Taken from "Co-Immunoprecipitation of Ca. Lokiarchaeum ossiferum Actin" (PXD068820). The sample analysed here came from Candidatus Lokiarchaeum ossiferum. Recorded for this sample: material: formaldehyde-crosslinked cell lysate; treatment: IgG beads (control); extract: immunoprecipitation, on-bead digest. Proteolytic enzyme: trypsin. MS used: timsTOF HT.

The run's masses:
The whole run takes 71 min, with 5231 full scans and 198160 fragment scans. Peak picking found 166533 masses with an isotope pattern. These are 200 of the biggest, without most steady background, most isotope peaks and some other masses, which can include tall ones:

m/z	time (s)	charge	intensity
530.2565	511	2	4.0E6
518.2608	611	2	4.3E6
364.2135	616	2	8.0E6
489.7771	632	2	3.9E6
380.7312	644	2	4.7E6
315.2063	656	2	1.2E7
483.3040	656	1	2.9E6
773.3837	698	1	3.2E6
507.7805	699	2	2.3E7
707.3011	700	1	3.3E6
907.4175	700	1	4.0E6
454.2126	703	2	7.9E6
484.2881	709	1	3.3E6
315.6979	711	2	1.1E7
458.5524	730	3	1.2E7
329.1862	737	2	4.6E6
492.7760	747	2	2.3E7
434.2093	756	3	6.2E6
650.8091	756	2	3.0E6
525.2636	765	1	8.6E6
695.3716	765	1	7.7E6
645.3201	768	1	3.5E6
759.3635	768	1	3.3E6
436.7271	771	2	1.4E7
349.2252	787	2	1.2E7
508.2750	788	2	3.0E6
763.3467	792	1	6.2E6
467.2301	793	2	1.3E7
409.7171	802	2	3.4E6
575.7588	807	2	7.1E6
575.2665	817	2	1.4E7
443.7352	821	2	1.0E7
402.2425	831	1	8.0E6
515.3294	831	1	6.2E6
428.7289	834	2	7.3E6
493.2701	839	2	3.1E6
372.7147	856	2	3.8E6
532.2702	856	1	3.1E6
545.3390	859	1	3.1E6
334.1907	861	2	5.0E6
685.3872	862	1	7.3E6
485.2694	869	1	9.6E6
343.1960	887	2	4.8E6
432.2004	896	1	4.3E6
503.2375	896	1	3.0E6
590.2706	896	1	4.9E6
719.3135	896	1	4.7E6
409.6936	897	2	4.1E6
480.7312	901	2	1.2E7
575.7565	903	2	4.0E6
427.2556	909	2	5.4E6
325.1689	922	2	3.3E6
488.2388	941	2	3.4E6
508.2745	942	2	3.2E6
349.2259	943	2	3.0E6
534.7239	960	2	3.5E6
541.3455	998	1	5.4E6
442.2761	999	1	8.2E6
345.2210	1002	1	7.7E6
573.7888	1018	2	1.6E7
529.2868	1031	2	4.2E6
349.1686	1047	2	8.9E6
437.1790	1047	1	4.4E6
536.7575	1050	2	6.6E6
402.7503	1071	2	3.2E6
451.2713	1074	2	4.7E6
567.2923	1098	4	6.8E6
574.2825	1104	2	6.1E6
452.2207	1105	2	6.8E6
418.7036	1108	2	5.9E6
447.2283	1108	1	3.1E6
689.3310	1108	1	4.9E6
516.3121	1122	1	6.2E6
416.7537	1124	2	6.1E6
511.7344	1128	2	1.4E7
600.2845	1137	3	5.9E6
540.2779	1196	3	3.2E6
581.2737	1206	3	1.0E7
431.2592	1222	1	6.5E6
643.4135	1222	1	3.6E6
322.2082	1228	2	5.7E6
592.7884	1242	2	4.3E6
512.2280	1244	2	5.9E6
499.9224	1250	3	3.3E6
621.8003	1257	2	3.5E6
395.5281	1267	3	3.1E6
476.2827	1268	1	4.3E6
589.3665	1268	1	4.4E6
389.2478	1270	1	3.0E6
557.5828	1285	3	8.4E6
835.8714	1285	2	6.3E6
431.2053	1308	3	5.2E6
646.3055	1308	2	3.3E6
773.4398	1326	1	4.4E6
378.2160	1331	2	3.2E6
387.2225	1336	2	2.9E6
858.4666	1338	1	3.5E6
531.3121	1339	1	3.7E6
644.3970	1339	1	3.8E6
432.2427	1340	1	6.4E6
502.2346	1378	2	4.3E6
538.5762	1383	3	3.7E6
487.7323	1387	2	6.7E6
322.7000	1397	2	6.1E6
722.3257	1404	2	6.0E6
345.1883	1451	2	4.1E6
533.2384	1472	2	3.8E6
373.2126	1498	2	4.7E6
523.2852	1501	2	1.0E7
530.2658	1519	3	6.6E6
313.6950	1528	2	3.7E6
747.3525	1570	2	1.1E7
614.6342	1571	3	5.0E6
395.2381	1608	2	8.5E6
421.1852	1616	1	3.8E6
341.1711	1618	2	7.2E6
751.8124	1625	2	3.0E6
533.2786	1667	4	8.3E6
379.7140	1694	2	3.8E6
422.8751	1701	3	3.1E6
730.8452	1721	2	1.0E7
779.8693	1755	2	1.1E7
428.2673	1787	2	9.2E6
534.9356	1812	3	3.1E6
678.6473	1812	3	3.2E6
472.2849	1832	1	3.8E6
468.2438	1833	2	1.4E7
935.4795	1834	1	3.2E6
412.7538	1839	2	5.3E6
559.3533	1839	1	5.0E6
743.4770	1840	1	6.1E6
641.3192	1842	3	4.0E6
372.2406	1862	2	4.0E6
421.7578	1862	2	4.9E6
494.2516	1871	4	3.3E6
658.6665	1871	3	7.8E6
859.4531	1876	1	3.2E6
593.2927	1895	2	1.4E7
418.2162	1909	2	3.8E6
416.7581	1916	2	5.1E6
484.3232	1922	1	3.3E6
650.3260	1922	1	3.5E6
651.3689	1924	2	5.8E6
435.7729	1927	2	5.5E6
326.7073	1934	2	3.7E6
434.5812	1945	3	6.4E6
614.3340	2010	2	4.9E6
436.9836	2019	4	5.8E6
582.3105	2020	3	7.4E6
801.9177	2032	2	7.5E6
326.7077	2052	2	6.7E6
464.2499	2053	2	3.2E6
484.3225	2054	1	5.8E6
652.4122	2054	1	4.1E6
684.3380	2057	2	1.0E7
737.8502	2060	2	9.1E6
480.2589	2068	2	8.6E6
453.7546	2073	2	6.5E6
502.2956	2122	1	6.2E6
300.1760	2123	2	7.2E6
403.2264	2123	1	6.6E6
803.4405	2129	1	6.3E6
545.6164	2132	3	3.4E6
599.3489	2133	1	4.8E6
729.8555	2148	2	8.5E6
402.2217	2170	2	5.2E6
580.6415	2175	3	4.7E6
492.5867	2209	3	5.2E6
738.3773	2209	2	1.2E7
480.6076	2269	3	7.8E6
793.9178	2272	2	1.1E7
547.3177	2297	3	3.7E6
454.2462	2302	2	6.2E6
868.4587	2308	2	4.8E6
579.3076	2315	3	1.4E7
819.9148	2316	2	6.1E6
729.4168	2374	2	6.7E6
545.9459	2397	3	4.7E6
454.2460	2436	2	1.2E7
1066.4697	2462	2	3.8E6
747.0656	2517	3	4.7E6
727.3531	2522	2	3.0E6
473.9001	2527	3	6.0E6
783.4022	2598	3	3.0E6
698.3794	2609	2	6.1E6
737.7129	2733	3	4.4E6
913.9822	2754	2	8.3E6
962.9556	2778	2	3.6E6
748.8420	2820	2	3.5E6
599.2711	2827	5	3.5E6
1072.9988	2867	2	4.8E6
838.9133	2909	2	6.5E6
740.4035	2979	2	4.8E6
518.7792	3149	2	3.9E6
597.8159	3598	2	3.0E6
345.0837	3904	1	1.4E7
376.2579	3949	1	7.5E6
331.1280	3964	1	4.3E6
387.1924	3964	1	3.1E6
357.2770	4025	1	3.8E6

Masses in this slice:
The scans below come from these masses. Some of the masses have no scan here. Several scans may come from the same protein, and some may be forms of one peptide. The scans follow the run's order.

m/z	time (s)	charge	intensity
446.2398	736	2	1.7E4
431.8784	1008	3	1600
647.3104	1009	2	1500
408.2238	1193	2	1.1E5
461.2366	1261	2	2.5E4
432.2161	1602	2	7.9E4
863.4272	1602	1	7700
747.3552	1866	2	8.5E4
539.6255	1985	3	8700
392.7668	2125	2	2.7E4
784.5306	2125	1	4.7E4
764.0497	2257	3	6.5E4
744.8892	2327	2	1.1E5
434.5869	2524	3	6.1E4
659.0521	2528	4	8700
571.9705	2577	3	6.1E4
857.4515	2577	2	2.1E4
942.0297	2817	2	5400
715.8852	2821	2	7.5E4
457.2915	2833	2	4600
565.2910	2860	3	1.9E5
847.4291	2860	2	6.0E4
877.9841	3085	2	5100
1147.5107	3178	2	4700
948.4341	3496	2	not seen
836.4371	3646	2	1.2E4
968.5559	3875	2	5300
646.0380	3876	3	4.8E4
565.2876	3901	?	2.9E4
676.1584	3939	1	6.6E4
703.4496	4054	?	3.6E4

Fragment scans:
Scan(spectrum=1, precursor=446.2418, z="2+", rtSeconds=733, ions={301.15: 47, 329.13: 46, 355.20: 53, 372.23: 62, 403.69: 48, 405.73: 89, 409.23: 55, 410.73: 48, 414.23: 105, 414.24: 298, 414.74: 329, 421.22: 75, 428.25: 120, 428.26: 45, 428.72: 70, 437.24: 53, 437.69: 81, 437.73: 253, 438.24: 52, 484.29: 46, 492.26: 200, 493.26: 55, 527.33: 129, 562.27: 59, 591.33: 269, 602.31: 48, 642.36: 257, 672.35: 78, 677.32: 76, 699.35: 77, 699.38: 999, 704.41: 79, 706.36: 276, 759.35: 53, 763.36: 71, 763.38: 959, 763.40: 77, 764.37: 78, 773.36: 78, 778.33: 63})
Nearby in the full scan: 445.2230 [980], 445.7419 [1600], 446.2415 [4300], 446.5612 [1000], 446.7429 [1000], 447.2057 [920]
Peak labels:
m/z 421.22: y_3 +M[Oxidation]VR
m/z 492.26: y_4 +A
m/z 591.33: y_5 +V
m/z 706.36: y_6 +D
m/z 763.38: y_7 +G
m/z 301.15: b_3 +KGD
m/z 428.26: y_4-CH4SO
m/z 527.33: y_5-CH4SO
m/z 642.36: y_6-CH4SO
m/z 699.38: y_7-CH4SO
m/z 699.35: b_7-H2O
m/z 414.24: p-CH4SO²⁺
m/z 437.73: p-NH3²⁺
Peptide: KGDVAM[Oxidation]VR [almost certain, 99%]
From: Elongation factor 1-alpha (tuf, A0ABY6HQ50)

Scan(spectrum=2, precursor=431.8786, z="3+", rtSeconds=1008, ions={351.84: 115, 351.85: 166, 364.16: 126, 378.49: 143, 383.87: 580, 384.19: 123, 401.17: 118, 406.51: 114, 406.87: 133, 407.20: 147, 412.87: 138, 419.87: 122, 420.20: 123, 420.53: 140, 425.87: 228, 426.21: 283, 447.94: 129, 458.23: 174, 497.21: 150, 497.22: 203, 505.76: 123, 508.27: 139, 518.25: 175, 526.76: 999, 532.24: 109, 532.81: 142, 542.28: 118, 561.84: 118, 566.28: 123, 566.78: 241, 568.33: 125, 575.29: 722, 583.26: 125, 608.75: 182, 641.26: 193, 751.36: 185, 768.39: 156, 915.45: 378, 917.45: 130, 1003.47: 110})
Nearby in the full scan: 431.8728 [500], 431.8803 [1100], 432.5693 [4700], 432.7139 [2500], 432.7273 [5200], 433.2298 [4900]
Peak labels:
m/z 768.39: y_6
m/z 915.45: y_7 +F
m/z 458.23: y_7²⁺
m/z 526.76: y_8²⁺ +H
m/z 575.29: y_9²⁺ +P
m/z 412.87: y_10³⁺ +S
m/z 641.26: b_6
m/z 751.36: y_6-NH3
m/z 566.28: y_9-H2O²⁺
m/z 425.87: p-H2O³⁺
Peptide: GSPHFDSQYKK [almost certain, 99%]
From: Vitamin B12 import ATP-binding protein BtuD (NEF87_002720, A0ABY6HSE9)

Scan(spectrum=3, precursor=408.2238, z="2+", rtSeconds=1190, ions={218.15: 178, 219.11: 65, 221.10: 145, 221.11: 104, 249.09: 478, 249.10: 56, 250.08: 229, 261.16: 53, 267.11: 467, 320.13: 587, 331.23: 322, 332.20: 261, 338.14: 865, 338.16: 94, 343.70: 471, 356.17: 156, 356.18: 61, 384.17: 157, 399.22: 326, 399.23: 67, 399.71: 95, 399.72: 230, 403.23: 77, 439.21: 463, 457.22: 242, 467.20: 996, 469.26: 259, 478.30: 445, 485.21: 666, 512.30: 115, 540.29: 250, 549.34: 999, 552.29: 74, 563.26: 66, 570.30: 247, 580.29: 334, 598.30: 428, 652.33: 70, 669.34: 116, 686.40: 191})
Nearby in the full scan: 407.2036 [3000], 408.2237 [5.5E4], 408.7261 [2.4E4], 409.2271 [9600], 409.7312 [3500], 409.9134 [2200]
Peak labels:
m/z 218.15: y_2 +AK
m/z 331.23: y_3 +L
m/z 478.30: y_4 +F
m/z 549.34: y_5 +A
m/z 686.40: y_6 +H
m/z 343.70: y_6²⁺
m/z 267.11: b_2 +EH
m/z 338.14: b_3 +A
m/z 485.21: b_4 +F
m/z 598.30: b_5 +L
m/z 669.34: b_6 +A
m/z 249.09: b_2-H2O
m/z 320.13: b_3-H2O
m/z 467.20: b_4-H2O
m/z 580.29: b_5-H2O
m/z 457.22: a_4
m/z 570.30: a_5
m/z 399.22: p-H2O²⁺
m/z 399.71: p-NH3²⁺
m/z 219.11: internal AF
m/z 261.16: internal FL
m/z 332.20: internal AFL
m/z 356.17: internal HAF
m/z 403.23: internal AFLA
m/z 469.26: internal HAFL
Peptide: EHAFLAK [almost certain, 99%]
From: Elongation factor 1-alpha (tuf, A0ABY6HQ50)

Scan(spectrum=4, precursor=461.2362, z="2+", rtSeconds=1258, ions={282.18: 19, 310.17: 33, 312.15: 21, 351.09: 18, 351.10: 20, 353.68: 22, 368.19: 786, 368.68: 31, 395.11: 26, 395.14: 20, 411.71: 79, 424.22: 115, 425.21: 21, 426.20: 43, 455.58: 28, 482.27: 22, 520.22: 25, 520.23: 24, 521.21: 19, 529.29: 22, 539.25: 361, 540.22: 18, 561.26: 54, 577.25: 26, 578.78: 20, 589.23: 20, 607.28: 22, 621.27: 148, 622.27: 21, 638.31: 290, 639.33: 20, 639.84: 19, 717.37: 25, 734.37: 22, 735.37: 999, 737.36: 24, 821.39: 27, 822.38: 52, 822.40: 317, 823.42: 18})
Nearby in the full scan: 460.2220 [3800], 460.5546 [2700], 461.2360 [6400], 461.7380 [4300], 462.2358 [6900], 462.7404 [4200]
Peak labels:
m/z 310.17: y_2 +YK
m/z 424.22: y_4 +GG
m/z 539.25: y_5 +D
m/z 638.31: y_6 +V
m/z 735.37: y_7 +P
m/z 368.19: y_7²⁺
m/z 822.40: y_8 +S
m/z 411.71: y_8²⁺
m/z 717.37: y_7-H2O
m/z 312.15: internal PVD
m/z 426.20: internal PVDGG
Peptide: VSPVDGGYK [almost certain, 99%]
From: Crotonobetainyl-CoA reductase (NEF87_000713, A0ABY6HLN8)

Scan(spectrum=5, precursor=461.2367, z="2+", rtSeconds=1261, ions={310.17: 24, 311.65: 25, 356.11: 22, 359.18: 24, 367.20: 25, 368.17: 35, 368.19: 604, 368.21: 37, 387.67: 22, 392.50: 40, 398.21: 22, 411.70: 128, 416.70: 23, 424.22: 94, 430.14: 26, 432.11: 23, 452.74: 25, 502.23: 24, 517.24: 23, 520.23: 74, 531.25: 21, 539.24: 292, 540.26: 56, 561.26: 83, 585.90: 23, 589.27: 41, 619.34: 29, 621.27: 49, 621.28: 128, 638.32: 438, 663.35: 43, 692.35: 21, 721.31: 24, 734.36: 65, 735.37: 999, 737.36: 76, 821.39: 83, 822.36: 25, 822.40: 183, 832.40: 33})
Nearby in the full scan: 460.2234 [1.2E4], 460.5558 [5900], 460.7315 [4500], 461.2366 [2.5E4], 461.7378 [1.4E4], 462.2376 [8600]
The same precursor as scan 4 and at about the same time. Recurring here: that scan's y_2, y_4, y_5, y_6, y_7, y_7²⁺, y_8 and y_8²⁺.
Peak labels:
m/z 310.17: y_2 +YK
m/z 367.20: y_3 +G
m/z 424.22: y_4 +G
m/z 539.24: y_5 +D
m/z 638.32: y_6 +V
m/z 735.37: y_7 +P
m/z 368.19: y_7²⁺
m/z 822.40: y_8 +S
m/z 411.70: y_8²⁺
m/z 621.28: y_6-NH3
m/z 359.18: y_7-H2O²⁺
Peptide: VSPVDGGYK [almost certain, 99%]
From: Crotonobetainyl-CoA reductase (NEF87_000713, A0ABY6HLN8)

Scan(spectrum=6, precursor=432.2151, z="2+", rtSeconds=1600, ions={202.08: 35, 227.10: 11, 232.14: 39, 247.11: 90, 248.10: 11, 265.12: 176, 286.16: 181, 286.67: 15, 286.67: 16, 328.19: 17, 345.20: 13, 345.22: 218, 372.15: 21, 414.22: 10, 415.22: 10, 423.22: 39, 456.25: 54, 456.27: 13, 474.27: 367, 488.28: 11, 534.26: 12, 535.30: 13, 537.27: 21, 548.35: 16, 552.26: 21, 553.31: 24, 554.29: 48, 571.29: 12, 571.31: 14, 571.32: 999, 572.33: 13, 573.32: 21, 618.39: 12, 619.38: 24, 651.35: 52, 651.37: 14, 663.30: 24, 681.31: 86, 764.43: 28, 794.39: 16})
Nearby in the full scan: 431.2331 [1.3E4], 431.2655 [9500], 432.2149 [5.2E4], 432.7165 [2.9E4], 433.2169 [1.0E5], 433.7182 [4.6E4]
Peak labels:
m/z 232.14: y_2 +GR
m/z 345.22: y_3 +L
m/z 474.27: y_4 +E
m/z 571.32: y_5 +P
m/z 286.16: y_5²⁺
m/z 328.19: y_3-NH3
m/z 456.25: y_4-H2O
m/z 553.31: y_5-H2O
m/z 554.29: y_5-NH3
m/z 372.15: b_3-H2O
m/z 265.12: a_2
Peptide: EYPELGR [almost certain, 99%]
From: Elongation factor 1-alpha (tuf, A0ABY6HQ50)

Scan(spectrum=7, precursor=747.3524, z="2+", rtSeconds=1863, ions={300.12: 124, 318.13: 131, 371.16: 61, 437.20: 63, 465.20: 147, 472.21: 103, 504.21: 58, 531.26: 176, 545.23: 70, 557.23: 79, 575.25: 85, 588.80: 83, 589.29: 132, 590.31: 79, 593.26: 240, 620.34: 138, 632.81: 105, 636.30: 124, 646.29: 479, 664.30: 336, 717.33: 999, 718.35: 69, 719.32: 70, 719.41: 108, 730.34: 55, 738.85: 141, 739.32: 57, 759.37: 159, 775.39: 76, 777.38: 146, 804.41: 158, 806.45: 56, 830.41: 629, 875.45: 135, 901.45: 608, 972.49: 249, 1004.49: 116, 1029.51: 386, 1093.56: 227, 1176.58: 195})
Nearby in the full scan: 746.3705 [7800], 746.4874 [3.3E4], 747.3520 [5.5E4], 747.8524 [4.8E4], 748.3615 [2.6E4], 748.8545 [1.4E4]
Peak labels:
m/z 531.26: y_5
m/z 646.29: y_6 +D
m/z 717.33: y_7 +A
m/z 830.41: y_8 +I
m/z 901.45: y_9 +A
m/z 972.49: y_10 +A
m/z 1029.51: y_11 +G
m/z 1176.58: y_12 +F
m/z 588.80: y_12²⁺
m/z 318.13: b_3 +TSE
m/z 465.20: b_4 +F
m/z 593.26: b_6 +GA
m/z 664.30: b_7 +A
m/z 777.38: b_8 +I
m/z 300.12: b_3-H2O
m/z 504.21: b_5-H2O
m/z 575.25: b_6-H2O
m/z 759.37: b_8-H2O
m/z 437.20: a_4
m/z 636.30: a_7
m/z 738.85: p-NH3²⁺
Peptide: TSEFGAAIADNGQGR [almost certain, 99%]
From: Elongation factor 1-alpha (tuf, A0ABY6HQ50)
Likely co-fragmented peptide: GETTTEAVDAATAEK (2+), giving y_6 590.31, y_8 804.41, y_9 875.45, y_10 1004.49

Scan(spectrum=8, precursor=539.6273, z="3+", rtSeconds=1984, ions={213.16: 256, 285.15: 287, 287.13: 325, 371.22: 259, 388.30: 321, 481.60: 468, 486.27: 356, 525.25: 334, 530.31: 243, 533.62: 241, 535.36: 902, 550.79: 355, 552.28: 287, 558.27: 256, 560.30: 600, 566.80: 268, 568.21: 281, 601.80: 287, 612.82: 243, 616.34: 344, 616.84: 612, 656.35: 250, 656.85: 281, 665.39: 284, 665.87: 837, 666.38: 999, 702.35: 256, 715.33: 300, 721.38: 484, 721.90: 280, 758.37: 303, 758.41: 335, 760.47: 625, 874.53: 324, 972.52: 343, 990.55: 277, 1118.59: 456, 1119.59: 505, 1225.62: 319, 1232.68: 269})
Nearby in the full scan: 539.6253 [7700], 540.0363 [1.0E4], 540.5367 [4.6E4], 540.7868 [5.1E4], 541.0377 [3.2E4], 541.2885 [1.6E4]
Peak labels:
m/z 535.36: y_4
m/z 760.47: y_6 +PQ
m/z 874.53: y_7 +N
m/z 1118.59: y_9 +ED
m/z 616.34: y_10²⁺ +I
m/z 665.87: y_11²⁺ +V
m/z 758.41: y_13²⁺ +GQ
m/z 972.52: y_8-NH3
m/z 486.27: y_8-H2O²⁺
m/z 550.79: y_9-H2O²⁺
m/z 721.38: y_12-NH3²⁺
m/z 533.62: p-H2O³⁺
m/z 666.38: y_11²⁺ M+1
m/z 1119.59: y_9 M+1
Peptide: TGQVIEDNPQFLKK [almost certain, 99%]
From: Elongation factor 1-alpha (tuf, A0ABY6HQ50)

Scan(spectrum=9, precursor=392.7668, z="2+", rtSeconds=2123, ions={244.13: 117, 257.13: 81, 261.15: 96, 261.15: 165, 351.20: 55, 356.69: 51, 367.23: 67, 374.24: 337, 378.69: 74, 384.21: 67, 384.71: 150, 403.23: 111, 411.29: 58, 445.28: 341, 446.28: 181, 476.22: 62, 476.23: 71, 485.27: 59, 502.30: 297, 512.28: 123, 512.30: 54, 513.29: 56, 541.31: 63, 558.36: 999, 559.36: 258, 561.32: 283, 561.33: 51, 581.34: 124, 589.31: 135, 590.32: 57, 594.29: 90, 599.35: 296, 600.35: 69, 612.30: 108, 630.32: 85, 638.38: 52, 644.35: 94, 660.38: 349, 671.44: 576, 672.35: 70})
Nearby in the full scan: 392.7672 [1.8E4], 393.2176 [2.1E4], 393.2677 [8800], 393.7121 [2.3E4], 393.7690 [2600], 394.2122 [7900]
Peak labels:
m/z 261.15: y_2 +NK
m/z 374.24: y_3 +I
m/z 445.28: y_4 +A
m/z 558.36: y_5 +L
m/z 671.44: y_6 +I
m/z 411.29: b_4
m/z 244.13: y_2-NH3
Peptide: IILAINK [highly likely, 90%]
From: Elongation factor 1-alpha (tuf, A0ABY6HQ50)

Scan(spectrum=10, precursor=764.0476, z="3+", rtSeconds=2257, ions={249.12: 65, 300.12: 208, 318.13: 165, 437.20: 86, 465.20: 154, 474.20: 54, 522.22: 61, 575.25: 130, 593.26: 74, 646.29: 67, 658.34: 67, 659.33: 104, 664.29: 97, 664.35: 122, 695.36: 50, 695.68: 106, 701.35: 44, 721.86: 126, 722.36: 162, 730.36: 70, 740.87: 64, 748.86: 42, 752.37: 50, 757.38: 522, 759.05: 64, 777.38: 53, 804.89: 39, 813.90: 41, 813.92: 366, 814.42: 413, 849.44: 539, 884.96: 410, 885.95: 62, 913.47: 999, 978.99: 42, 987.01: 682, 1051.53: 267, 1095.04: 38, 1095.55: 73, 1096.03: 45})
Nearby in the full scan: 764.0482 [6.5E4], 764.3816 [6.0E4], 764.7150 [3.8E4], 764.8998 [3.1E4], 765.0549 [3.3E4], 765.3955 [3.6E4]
Compared with scan 7, the neutral mass is about 796.43 Da heavier. The peaks in common include that scan's b_3, b_4, b_6, b_7 and b_8. Shifted by that mass, divided by the ion's charge: that scan's y_12²⁺ to 987.01 (y_19²⁺ here).
Peak labels:
m/z 664.35: y_12²⁺
m/z 721.86: y_13²⁺ +D
m/z 757.38: y_14²⁺ +A
m/z 813.92: y_15²⁺ +I
m/z 849.44: y_16²⁺ +A
m/z 884.96: y_17²⁺ +A
m/z 913.47: y_18²⁺ +G
m/z 987.01: y_19²⁺ +F
m/z 658.34: y_19³⁺
m/z 1051.53: y_20²⁺ +E
m/z 701.35: y_20³⁺
m/z 1095.04: y_21²⁺ +S
m/z 318.13: b_3 +TSE
m/z 465.20: b_4 +F
m/z 522.22: b_5 +G
m/z 593.26: b_6 +A
m/z 664.29: b_7 +A
m/z 777.38: b_8 +I
m/z 748.86: y_14-NH3²⁺
m/z 300.12: b_3-H2O
m/z 575.25: b_6-H2O
m/z 646.29: b_7-H2O
m/z 437.20: a_4
m/z 722.36: y_13²⁺ M+1
m/z 814.42: y_15²⁺ M+1
m/z 1095.55: y_21²⁺ M+1
Peptide: TSEFGAAIADNGQGREHAFLAK [highly likely, 90%]
From: Elongation factor 1-alpha (tuf, A0ABY6HQ50)

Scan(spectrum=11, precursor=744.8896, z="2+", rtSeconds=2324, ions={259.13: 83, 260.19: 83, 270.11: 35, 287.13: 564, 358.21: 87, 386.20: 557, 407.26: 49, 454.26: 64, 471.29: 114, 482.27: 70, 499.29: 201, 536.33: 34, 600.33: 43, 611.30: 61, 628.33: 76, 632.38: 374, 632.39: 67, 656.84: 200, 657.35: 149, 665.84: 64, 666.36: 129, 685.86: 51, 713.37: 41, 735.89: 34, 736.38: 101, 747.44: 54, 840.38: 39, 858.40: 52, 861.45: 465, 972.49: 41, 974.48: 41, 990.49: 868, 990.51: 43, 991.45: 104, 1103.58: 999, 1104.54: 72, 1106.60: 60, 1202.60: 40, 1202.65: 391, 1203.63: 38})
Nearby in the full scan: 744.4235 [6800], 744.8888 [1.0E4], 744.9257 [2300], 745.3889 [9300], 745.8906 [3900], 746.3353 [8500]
Against scan 8, this peptide measures about 128.10 Da lighter. Shifted by that mass: that scan's y_4 to 407.26 (y_3 here), y_6 to 632.38 (y_5 here), y_9 to 990.49 (y_8 here).
Peak labels:
m/z 260.19: y_2 +LK
m/z 407.26: y_3 +F
m/z 632.38: y_5 +PQ
m/z 861.45: y_7 +DN
m/z 990.49: y_8 +E
m/z 1103.58: y_9 +I
m/z 1202.65: y_10 +V
m/z 665.84: y_11²⁺ +Q
m/z 287.13: b_3 +TGQ
m/z 386.20: b_4 +V
m/z 499.29: b_5 +I
m/z 628.33: b_6 +E
m/z 972.49: y_8-H2O
m/z 656.84: y_11-H2O²⁺
m/z 685.86: y_12-NH3²⁺
m/z 270.11: b_3-NH3
m/z 482.27: b_5-NH3
m/z 611.30: b_6-NH3
m/z 840.38: b_8-NH3
m/z 358.21: a_4
m/z 471.29: a_5
m/z 600.33: a_6
m/z 735.89: p-H2O²⁺
m/z 736.38: p-NH3²⁺
Peptide: TGQVIEDNPQFLK [almost certain, 99%]
From: Elongation factor 1-alpha (tuf, A0ABY6HQ50)

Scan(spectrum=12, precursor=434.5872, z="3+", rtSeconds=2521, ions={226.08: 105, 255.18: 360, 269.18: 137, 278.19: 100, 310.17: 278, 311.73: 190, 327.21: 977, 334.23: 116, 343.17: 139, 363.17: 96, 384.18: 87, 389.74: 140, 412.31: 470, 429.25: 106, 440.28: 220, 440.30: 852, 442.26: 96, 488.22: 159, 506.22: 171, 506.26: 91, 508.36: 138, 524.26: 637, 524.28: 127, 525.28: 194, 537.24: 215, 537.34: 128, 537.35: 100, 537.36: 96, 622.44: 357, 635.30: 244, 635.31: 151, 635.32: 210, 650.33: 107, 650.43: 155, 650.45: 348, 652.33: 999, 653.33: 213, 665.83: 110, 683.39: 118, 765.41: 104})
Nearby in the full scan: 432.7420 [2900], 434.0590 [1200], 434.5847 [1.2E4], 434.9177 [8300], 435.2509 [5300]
Peak labels:
m/z 310.17: y_2 +YK
m/z 524.28: y_4 +DV
m/z 652.33: y_5 +Q
m/z 765.41: y_6 +I
m/z 327.21: b_3 +GLR
m/z 440.30: b_4 +I
m/z 537.35: b_5 +P
m/z 269.18: b_5²⁺
m/z 650.43: b_6 +I
m/z 389.74: b_7²⁺ +Q
m/z 506.26: y_4-H2O
m/z 635.30: y_5-NH3
m/z 412.31: a_4
m/z 622.44: a_6
m/z 506.22: internal QDVY
Peptide: GLRIPIQDVYK [almost certain, 99%]
From: Elongation factor 1-alpha (tuf, A0ABY6HQ50)

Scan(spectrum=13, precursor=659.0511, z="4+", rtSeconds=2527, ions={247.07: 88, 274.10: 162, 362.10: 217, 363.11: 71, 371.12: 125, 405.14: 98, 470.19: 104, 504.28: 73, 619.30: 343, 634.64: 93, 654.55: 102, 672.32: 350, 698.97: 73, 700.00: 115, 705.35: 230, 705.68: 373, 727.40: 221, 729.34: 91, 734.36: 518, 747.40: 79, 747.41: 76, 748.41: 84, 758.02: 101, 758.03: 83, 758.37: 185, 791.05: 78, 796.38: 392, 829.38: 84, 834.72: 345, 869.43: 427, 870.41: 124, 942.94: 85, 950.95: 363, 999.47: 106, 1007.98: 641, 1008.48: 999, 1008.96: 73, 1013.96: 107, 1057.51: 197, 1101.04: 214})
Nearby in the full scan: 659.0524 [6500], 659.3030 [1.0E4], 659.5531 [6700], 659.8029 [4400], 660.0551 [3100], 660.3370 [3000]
Peak labels:
m/z 504.28: y_4
m/z 619.30: y_5 +D
m/z 747.40: y_6 +K
m/z 869.43: y_14²⁺
m/z 950.95: y_15²⁺ +Y
m/z 1007.98: y_16²⁺ +N
m/z 672.32: y_16³⁺
m/z 1057.51: y_17²⁺ +V
m/z 705.35: y_17³⁺
m/z 1101.04: y_18²⁺ +S
m/z 734.36: y_18³⁺
m/z 758.03: y_19³⁺ +A
m/z 796.38: y_20³⁺ +D
m/z 834.72: y_21³⁺ +D
m/z 247.07: b_2 +MD
m/z 362.10: b_3 +D
m/z 999.47: y_16-NH3²⁺
m/z 654.55: p-H2O⁴⁺
m/z 705.68: y_17³⁺ M+1
m/z 758.37: y_19³⁺ M+1
m/z 1008.48: y_16²⁺ M+1
Peptide: MDDASVNYSEERFNEVKDEVTR [almost certain, 99%]
From: Elongation factor 1-alpha (tuf, A0ABY6HQ50)

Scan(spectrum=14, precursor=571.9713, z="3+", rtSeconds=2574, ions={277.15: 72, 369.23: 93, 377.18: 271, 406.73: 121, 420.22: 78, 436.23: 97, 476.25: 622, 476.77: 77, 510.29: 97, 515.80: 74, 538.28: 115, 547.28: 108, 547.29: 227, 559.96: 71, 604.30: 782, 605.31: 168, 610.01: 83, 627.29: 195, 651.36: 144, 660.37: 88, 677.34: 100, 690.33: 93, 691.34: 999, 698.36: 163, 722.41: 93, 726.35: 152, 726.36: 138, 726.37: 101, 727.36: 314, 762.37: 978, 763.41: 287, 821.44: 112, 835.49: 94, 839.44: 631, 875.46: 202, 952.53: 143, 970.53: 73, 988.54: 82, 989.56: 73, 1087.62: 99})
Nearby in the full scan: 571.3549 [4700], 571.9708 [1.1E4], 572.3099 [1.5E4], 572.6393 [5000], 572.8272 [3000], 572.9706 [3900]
Peak labels:
m/z 377.18: y_3 +SDR
m/z 476.25: y_4 +V
m/z 547.28: y_5 +A
m/z 604.30: y_6 +G
m/z 691.34: y_7 +S
m/z 762.37: y_8 +A
m/z 875.46: y_9 +I
m/z 988.54: y_10 +L
m/z 1087.62: y_11 +V
m/z 763.41: y_15²⁺
m/z 627.29: b_6
m/z 726.36: b_7 +V
m/z 839.44: b_8 +L
m/z 420.22: b_8²⁺
m/z 952.53: b_9 +I
m/z 476.77: b_9²⁺
m/z 970.53: y_10-H2O
m/z 698.36: y_14-NH3²⁺
m/z 821.44: b_8-H2O
m/z 660.37: b_14-H2O²⁺
Peptide: STLMGHVLIASGAVSDR [almost certain, 99%]
From: Elongation factor 1-alpha (tuf, A0ABY6HQ50)

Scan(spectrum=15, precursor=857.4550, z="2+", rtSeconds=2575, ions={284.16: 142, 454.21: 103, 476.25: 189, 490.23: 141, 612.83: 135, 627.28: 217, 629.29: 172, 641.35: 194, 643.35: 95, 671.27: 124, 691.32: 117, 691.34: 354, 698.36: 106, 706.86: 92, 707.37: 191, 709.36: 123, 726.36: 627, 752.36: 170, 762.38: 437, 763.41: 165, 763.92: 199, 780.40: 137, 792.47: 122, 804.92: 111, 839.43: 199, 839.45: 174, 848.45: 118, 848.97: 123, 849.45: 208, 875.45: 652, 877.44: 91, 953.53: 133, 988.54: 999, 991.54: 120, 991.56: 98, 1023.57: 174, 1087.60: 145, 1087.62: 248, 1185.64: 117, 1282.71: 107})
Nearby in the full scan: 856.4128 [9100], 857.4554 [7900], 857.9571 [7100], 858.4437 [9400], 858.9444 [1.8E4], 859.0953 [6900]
Same neutral mass as scan 14, in a different charge state and at about the same time. Recurring here: that scan's b_8, y_4, y_7, y_8, y_9, y_10, y_11 and y_15²⁺.
Peak labels:
m/z 476.25: y_4
m/z 691.34: y_7 +SGA
m/z 762.38: y_8 +A
m/z 875.45: y_9 +I
m/z 988.54: y_10 +L
m/z 1087.60: y_11 +V
m/z 612.83: y_12²⁺ +H
m/z 641.35: y_13²⁺ +G
m/z 706.86: y_14²⁺ +M
m/z 763.41: y_15²⁺ +L
m/z 490.23: b_5
m/z 627.28: b_6 +H
m/z 726.36: b_7 +V
m/z 839.45: b_8 +L
m/z 1023.57: b_10 +IA
m/z 698.36: y_14-NH3²⁺
m/z 804.92: y_16-H2O²⁺
m/z 284.16: b_3-H2O
m/z 848.45: p-H2O²⁺
m/z 763.92: y_15²⁺ M+1
Peptide: STLMGHVLIASGAVSDR [almost certain, 99%]
From: Elongation factor 1-alpha (tuf, A0ABY6HQ50)

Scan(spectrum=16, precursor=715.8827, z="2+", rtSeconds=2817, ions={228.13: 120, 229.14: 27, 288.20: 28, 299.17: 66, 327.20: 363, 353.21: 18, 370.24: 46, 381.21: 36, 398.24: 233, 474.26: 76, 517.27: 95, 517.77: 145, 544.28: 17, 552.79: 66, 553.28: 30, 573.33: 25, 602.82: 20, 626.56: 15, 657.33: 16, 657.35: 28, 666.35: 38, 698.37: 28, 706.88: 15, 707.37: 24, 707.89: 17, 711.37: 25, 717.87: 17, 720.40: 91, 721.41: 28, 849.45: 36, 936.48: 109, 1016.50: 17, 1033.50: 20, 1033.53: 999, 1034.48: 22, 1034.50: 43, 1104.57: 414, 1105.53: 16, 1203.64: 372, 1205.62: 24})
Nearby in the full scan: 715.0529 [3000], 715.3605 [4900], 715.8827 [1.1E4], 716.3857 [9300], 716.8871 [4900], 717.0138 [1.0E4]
Peak labels:
m/z 288.20: y_2 +LR
m/z 474.26: y_4 +GE
m/z 573.33: y_5 +V
m/z 720.40: y_6 +F
m/z 849.45: y_7 +E
m/z 936.48: y_8 +S
m/z 1033.53: y_9 +P
m/z 517.27: y_9²⁺
m/z 1104.57: y_10 +A
m/z 552.79: y_10²⁺
m/z 1203.64: y_11 +V
m/z 666.35: y_12²⁺ +Q
m/z 228.13: b_2 +VQ
m/z 327.20: b_3 +V
m/z 398.24: b_4 +A
m/z 711.37: b_7 +PSE
m/z 1016.50: y_9-NH3
m/z 544.28: y_10-NH3²⁺
m/z 657.35: y_12-H2O²⁺
m/z 381.21: b_4-NH3
m/z 370.24: a_4
m/z 706.88: p-H2O²⁺
m/z 707.37: p-NH3²⁺
Peptide: VQVAPSEFVGELR [almost certain, 99%]
From: Elongation factor 1-alpha (tuf, A0ABY6HQ50)

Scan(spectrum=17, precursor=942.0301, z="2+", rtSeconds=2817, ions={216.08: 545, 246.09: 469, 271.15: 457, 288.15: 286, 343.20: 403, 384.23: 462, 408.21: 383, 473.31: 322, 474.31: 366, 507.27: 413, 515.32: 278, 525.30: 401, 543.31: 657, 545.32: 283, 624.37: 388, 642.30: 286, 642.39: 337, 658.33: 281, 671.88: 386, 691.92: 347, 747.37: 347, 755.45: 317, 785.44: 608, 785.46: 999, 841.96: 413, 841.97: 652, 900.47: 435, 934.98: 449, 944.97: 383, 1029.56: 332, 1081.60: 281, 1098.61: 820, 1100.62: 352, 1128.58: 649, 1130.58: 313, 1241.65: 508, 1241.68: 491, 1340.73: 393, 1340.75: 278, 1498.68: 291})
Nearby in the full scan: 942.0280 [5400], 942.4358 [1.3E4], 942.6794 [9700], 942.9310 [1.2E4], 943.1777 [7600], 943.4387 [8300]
Peak labels:
m/z 473.31: y_4
m/z 785.44: y_8
m/z 900.47: y_9 +D
m/z 1128.58: y_11 +DI
m/z 1241.68: y_12 +L
m/z 1340.75: y_13 +V
m/z 841.97: y_17²⁺
m/z 288.15: b_3 +TVS
m/z 543.31: b_6 +VGV
m/z 642.39: b_7 +V
m/z 1098.61: b_11
m/z 525.30: b_6-H2O
m/z 624.37: b_7-H2O
m/z 515.32: a_6
m/z 343.20: internal VSVG
Peptide: TVSVGVVLDIDPGSAPTKK [highly likely, 90%]
From: Elongation factor 1-alpha (tuf, A0ABY6HQ50)

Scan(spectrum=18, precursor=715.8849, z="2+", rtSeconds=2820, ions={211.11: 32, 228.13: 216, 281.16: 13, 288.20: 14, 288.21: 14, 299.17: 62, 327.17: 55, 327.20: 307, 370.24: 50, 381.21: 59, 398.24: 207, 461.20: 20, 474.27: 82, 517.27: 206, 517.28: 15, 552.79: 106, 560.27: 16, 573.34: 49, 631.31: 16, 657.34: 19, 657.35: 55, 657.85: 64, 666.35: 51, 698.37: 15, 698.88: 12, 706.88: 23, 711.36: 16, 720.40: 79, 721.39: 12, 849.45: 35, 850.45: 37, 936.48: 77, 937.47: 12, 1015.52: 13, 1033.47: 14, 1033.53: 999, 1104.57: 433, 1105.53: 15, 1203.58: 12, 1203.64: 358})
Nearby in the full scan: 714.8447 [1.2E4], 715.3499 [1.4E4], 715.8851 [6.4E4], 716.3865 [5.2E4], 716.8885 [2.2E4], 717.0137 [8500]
Same precursor as scan 16 and at about the same time. Shared peaks include scan 16's y_7, y_8, y_9, y_9²⁺, y_10, y_10²⁺, y_11 and y_12²⁺.
Peak labels:
m/z 288.21: y_2 +LR
m/z 474.27: y_4 +GE
m/z 573.34: y_5 +V
m/z 720.40: y_6 +F
m/z 849.45: y_7 +E
m/z 936.48: y_8 +S
m/z 1033.53: y_9 +P
m/z 517.27: y_9²⁺
m/z 1104.57: y_10 +A
m/z 552.79: y_10²⁺
m/z 1203.64: y_11 +V
m/z 666.35: y_12²⁺ +Q
m/z 228.13: b_2 +VQ
m/z 327.20: b_3 +V
m/z 398.24: b_4 +A
m/z 711.36: b_7 +PSE
m/z 1015.52: y_9-H2O
m/z 657.35: y_12-H2O²⁺
m/z 657.85: y_12-NH3²⁺
m/z 211.11: b_2-NH3
m/z 381.21: b_4-NH3
m/z 370.24: a_4
m/z 706.88: p-H2O²⁺
m/z 299.17: internal QVA
m/z 461.20: internal PSEF
m/z 560.27: internal PSEFV
m/z 850.45: y_7 M+1
Peptide: VQVAPSEFVGELR [almost certain, 99%]
From: Elongation factor 1-alpha (tuf, A0ABY6HQ50)

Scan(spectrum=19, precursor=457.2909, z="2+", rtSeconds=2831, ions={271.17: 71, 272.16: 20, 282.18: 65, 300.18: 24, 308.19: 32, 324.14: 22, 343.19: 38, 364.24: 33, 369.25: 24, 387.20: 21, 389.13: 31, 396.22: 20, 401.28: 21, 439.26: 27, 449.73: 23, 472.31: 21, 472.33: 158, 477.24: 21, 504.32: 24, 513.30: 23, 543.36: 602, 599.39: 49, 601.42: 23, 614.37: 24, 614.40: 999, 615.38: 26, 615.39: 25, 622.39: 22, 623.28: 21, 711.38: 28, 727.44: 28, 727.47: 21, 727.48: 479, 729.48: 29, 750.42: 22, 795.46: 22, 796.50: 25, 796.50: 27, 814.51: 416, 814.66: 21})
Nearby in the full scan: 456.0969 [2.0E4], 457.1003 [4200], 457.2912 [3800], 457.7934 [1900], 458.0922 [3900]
Peak labels:
m/z 401.28: y_3 +LLR
m/z 472.33: y_4 +A
m/z 543.36: y_5 +A
m/z 614.40: y_6 +A
m/z 727.48: y_7 +I
m/z 364.24: y_7²⁺
m/z 814.51: y_8 +S
m/z 513.30: b_6
m/z 271.17: y_2-NH3
m/z 796.50: y_8-H2O
m/z 282.18: b_3-H2O
Peptide: VSIAAALLR [almost certain, 99%]
From: Vitamin B12 import ATP-binding protein BtuD (NEF87_002720, A0ABY6HSE9)

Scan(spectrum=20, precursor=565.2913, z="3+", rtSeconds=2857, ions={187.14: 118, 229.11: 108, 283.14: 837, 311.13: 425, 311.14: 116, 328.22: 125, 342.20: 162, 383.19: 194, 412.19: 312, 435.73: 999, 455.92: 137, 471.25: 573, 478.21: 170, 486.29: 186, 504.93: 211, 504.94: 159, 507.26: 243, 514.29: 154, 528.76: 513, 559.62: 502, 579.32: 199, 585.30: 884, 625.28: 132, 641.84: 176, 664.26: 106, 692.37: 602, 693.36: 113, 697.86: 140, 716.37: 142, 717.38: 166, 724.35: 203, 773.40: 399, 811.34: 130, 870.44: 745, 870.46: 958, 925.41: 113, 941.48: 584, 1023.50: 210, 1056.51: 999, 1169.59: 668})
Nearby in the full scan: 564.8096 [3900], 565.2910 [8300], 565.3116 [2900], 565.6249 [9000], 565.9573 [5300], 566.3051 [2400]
Peak labels:
m/z 579.32: y_5
m/z 716.37: y_6 +H
m/z 773.40: y_7 +G
m/z 870.44: y_8 +P
m/z 435.73: y_8²⁺
m/z 941.48: y_9 +A
m/z 471.25: y_9²⁺
m/z 1056.51: y_10 +D
m/z 528.76: y_10²⁺
m/z 1169.59: y_11 +I
m/z 585.30: y_11²⁺
m/z 641.84: y_12²⁺ +I
m/z 692.37: y_13²⁺ +T
m/z 311.14: b_2 +YF
m/z 412.19: b_3 +T
m/z 507.26: b_4-H2O
m/z 283.14: a_2
m/z 559.62: p-NH3³⁺
m/z 328.22: internal TII
m/z 342.20: internal IID
m/z 478.21: internal PGHAD
m/z 625.28: internal PGHADF
Peptide: YFTIIDAPGHADFVK [almost certain, 99%]
From: Elongation factor 1-alpha (tuf, A0ABY6HQ50)

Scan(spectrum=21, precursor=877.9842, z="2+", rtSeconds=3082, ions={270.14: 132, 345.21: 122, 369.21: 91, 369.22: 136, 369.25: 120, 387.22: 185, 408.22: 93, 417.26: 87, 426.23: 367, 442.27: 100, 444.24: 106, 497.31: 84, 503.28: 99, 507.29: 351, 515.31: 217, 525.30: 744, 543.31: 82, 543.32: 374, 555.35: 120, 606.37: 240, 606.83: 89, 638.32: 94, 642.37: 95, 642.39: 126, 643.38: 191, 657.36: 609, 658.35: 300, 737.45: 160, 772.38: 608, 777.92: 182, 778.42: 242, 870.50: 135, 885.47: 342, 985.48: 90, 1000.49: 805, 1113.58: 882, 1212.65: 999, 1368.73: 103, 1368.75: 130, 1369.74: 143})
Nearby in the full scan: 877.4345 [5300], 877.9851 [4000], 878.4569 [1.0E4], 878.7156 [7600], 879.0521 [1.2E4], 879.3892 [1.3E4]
Compared with scan 17, this peptide measures about 128.09 Da lighter. Recurring here: that scan's b_6 and b_7. Shifted by that mass: scan 17's y_4 to 345.21 (y_3 here), y_8 to 657.36 (y_7 here), y_9 to 772.38 (y_8 here), y_11 to 1000.49 (y_10 here), y_12 to 1113.58 (y_11 here).
Peak labels:
m/z 345.21: y_3 +PTK
m/z 503.28: y_5 +SA
m/z 657.36: y_7 +PG
m/z 772.38: y_8 +D
m/z 885.47: y_9 +I
m/z 1000.49: y_10 +D
m/z 1113.58: y_11 +L
m/z 1212.65: y_12 +V
m/z 606.83: y_12²⁺
m/z 1368.73: y_14 +GV
m/z 777.92: y_16²⁺ +SV
m/z 387.22: b_4
m/z 444.24: b_5 +G
m/z 543.32: b_6 +V
m/z 642.39: b_7 +V
m/z 870.50: b_9 +LD
m/z 270.14: b_3-H2O
m/z 369.21: b_4-H2O
m/z 426.23: b_5-H2O
m/z 525.30: b_6-H2O
m/z 737.45: b_8-H2O
m/z 515.31: a_6
m/z 369.25: internal GVVL
m/z 778.42: y_16²⁺ M+1
m/z 1369.74: y_14 M+1
Peptide: TVSVGVVLDIDPGSAPTK [almost certain, 99%]
From: Elongation factor 1-alpha (tuf, A0ABY6HQ50)

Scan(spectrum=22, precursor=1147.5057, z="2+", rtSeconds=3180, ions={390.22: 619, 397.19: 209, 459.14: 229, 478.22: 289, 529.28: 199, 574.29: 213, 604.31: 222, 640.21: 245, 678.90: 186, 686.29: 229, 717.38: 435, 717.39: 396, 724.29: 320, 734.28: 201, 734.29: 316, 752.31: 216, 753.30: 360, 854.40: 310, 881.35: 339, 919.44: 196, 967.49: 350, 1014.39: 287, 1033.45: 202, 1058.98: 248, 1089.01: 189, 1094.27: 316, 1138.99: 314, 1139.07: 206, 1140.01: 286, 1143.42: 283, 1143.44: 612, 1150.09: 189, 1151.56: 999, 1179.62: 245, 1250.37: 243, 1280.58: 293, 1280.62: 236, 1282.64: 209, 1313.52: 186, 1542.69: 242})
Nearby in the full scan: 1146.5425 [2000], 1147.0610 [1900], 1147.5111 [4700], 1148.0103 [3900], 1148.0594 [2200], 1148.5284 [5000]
Peak labels:
m/z 390.22: y_3 +SQR
m/z 604.31: y_5 +DV
m/z 717.39: y_6 +L
m/z 967.49: y_8 +SY
m/z 1151.56: y_10 +PS
m/z 1280.62: y_11 +E
m/z 1542.69: y_13 +FD
m/z 752.31: b_6
m/z 1014.39: b_8 +FD
m/z 1143.42: b_9 +E
m/z 734.28: b_6-H2O
m/z 881.35: b_7-H2O
m/z 1138.99: p-NH3²⁺
Peptide: EGEC[Carbamidomethyl]YLFDEPSSYLDVSQR [highly likely, 90%]
From: Vitamin B12 import ATP-binding protein BtuD (NEF87_002720, A0ABY6HSE9)

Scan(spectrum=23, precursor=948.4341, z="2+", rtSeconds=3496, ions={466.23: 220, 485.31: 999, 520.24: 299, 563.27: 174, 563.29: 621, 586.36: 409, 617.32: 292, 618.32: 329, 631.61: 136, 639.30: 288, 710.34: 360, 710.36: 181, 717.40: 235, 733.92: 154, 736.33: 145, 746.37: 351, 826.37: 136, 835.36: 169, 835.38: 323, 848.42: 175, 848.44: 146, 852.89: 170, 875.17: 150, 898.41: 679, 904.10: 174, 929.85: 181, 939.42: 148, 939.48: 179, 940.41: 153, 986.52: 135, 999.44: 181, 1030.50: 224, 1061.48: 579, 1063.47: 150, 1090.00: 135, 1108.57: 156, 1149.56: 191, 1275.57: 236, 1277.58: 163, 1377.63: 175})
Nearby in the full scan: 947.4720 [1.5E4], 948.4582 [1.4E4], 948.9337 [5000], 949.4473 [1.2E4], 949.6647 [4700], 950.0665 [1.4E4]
Peak labels:
m/z 466.23: y_4
m/z 563.29: y_5 +P
m/z 710.34: y_6 +F
m/z 898.41: y_8 +GM
m/z 1061.48: y_9 +Y
m/z 1275.57: y_11 +DV
m/z 520.24: b_4
m/z 736.33: b_6 +TD
m/z 835.38: b_7 +V
m/z 826.37: y_14-NH3²⁺
m/z 939.42: p-H2O²⁺
Peptide: INYETDVYGMFPDFGK [almost certain, 99%]
From: Crotonobetainyl-CoA reductase (NEF87_000713, A0ABY6HLN8)
Likely co-fragmented peptide: IATMISEAETMMTPLQK (2+), giving y_4 485.31, y_5 586.36, b_7 746.37, y_7 848.44, y_10 1149.56

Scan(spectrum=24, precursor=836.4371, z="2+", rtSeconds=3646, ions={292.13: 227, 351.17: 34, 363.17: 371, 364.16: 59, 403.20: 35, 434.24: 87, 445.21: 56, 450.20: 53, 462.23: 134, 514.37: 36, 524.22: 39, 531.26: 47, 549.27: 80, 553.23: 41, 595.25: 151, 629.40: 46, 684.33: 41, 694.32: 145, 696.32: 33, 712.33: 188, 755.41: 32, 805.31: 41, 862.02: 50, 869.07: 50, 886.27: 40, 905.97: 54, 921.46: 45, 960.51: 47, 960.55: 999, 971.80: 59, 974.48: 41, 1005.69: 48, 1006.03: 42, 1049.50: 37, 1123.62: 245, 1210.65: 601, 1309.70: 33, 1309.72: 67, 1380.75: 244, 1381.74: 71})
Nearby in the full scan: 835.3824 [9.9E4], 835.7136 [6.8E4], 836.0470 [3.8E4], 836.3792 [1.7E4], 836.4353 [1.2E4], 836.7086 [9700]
Peak labels:
m/z 514.37: y_4
m/z 629.40: y_5 +D
m/z 960.55: y_8 +PFS
m/z 1123.62: y_9 +Y
m/z 1210.65: y_10 +S
m/z 1309.72: y_11 +V
m/z 1380.75: y_12 +A
m/z 292.13: b_2 +YQ
m/z 363.17: b_3 +A
m/z 462.23: b_4 +V
m/z 549.27: b_5 +S
m/z 712.33: b_6 +Y
m/z 445.21: b_4-NH3
m/z 531.26: b_5-H2O
m/z 694.32: b_6-H2O
m/z 434.24: a_4
m/z 684.33: a_6
Peptide: YQAVSYPFSDLLIR [almost certain, 99%]
From: Crotonobetainyl-CoA reductase (NEF87_000713, A0ABY6HLN8)

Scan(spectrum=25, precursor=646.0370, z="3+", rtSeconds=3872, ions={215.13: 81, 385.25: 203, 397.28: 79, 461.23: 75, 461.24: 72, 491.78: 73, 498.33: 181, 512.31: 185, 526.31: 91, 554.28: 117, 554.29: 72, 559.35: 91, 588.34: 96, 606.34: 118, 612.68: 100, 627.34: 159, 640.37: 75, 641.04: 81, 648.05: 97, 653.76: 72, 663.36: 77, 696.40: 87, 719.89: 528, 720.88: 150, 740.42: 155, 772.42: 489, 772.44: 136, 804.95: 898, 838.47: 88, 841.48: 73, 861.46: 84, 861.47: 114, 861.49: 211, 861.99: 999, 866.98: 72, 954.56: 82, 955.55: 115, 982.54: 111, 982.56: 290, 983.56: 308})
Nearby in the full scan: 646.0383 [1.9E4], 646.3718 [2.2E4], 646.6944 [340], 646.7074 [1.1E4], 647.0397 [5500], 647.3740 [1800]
Peak labels:
m/z 588.34: y_5
m/z 772.42: y_7 +PS
m/z 982.56: y_9 +PI
m/z 491.78: y_9²⁺
m/z 663.36: y_12²⁺ +DDL
m/z 719.89: y_13²⁺ +L
m/z 804.95: y_15²⁺ +GI
m/z 861.49: y_16²⁺ +L
m/z 385.25: b_4
m/z 498.33: b_5 +I
m/z 841.48: b_8 +LDD
m/z 954.56: b_9 +L
m/z 640.37: p-NH3³⁺
m/z 397.28: internal LLGI
m/z 983.56: y_9 M+1
Peptide: TLLGILDDLPIPSKPTDK [almost certain, 99%]
From: Elongation factor 1-alpha (tuf, A0ABY6HQ50)

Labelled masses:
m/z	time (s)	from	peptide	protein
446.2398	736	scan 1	KGDVAM[Oxidation]VR	tuf
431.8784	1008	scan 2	GSPHFDSQYKK	Vitamin B12 import ATP-binding protein BtuD (A0ABY6HSE9)
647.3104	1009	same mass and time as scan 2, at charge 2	GSPHFDSQYKK	Vitamin B12 import ATP-binding protein BtuD (A0ABY6HSE9)
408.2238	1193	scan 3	EHAFLAK	tuf
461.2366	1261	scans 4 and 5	VSPVDGGYK	Crotonobetainyl-CoA reductase (A0ABY6HLN8)
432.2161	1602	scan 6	EYPELGR	tuf
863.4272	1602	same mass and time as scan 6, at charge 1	EYPELGR	tuf
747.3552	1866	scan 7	TSEFGAAIADNGQGR	tuf
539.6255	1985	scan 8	TGQVIEDNPQFLKK	tuf
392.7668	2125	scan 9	IILAINK	tuf
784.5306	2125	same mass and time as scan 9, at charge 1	IILAINK	tuf
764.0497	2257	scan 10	TSEFGAAIADNGQGREHAFLAK	tuf
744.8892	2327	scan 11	TGQVIEDNPQFLK	tuf
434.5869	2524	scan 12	GLRIPIQDVYK	tuf
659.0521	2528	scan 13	MDDASVNYSEERFNEVKDEVTR	tuf
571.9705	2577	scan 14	STLMGHVLIASGAVSDR	tuf
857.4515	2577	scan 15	STLMGHVLIASGAVSDR	tuf
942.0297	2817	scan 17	TVSVGVVLDIDPGSAPTKK	tuf
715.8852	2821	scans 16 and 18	VQVAPSEFVGELR	tuf
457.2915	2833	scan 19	VSIAAALLR	Vitamin B12 import ATP-binding protein BtuD (A0ABY6HSE9)
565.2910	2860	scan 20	YFTIIDAPGHADFVK	tuf
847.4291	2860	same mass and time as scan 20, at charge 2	YFTIIDAPGHADFVK	tuf
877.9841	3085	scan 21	TVSVGVVLDIDPGSAPTK	tuf
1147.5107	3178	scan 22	EGEC[Carbamidomethyl]YLFDEPSSYLDVSQR	Vitamin B12 import ATP-binding protein BtuD (A0ABY6HSE9)
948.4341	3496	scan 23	INYETDVYGMFPDFGK	Crotonobetainyl-CoA reductase (A0ABY6HLN8)
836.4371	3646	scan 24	YQAVSYPFSDLLIR	Crotonobetainyl-CoA reductase (A0ABY6HLN8)
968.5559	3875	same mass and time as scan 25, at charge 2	TLLGILDDLPIPSKPTDK	tuf
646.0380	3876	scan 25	TLLGILDDLPIPSKPTDK	tuf
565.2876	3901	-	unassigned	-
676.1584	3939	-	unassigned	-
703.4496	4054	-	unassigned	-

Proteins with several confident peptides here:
- Scans 1, 3, 6, 7, 8, 9, 10, 11, 12, 13, 14, 15, 16, 17, 18, 20, 21 and 25: 16 peptides of Elongation factor 1-alpha (tuf, A0ABY6HQ50). These scans cover residues 21-37, 86-100, 120-141, 148-176, 216-244, 267-279, 374-394, 408-414 and 423-441 of its 443 residues.
- Scans 2, 19 and 22: 3 peptides of Vitamin B12 import ATP-binding protein BtuD (NEF87_002720, A0ABY6HSE9). These scans cover residues 224-251 and 433-443 of its 603 residues.
- Scans 4, 5, 23 and 24: 3 peptides of Crotonobetainyl-CoA reductase (NEF87_000713, A0ABY6HLN8). These scans cover residues 66-81, 174-182 and 309-322 of its 431 residues.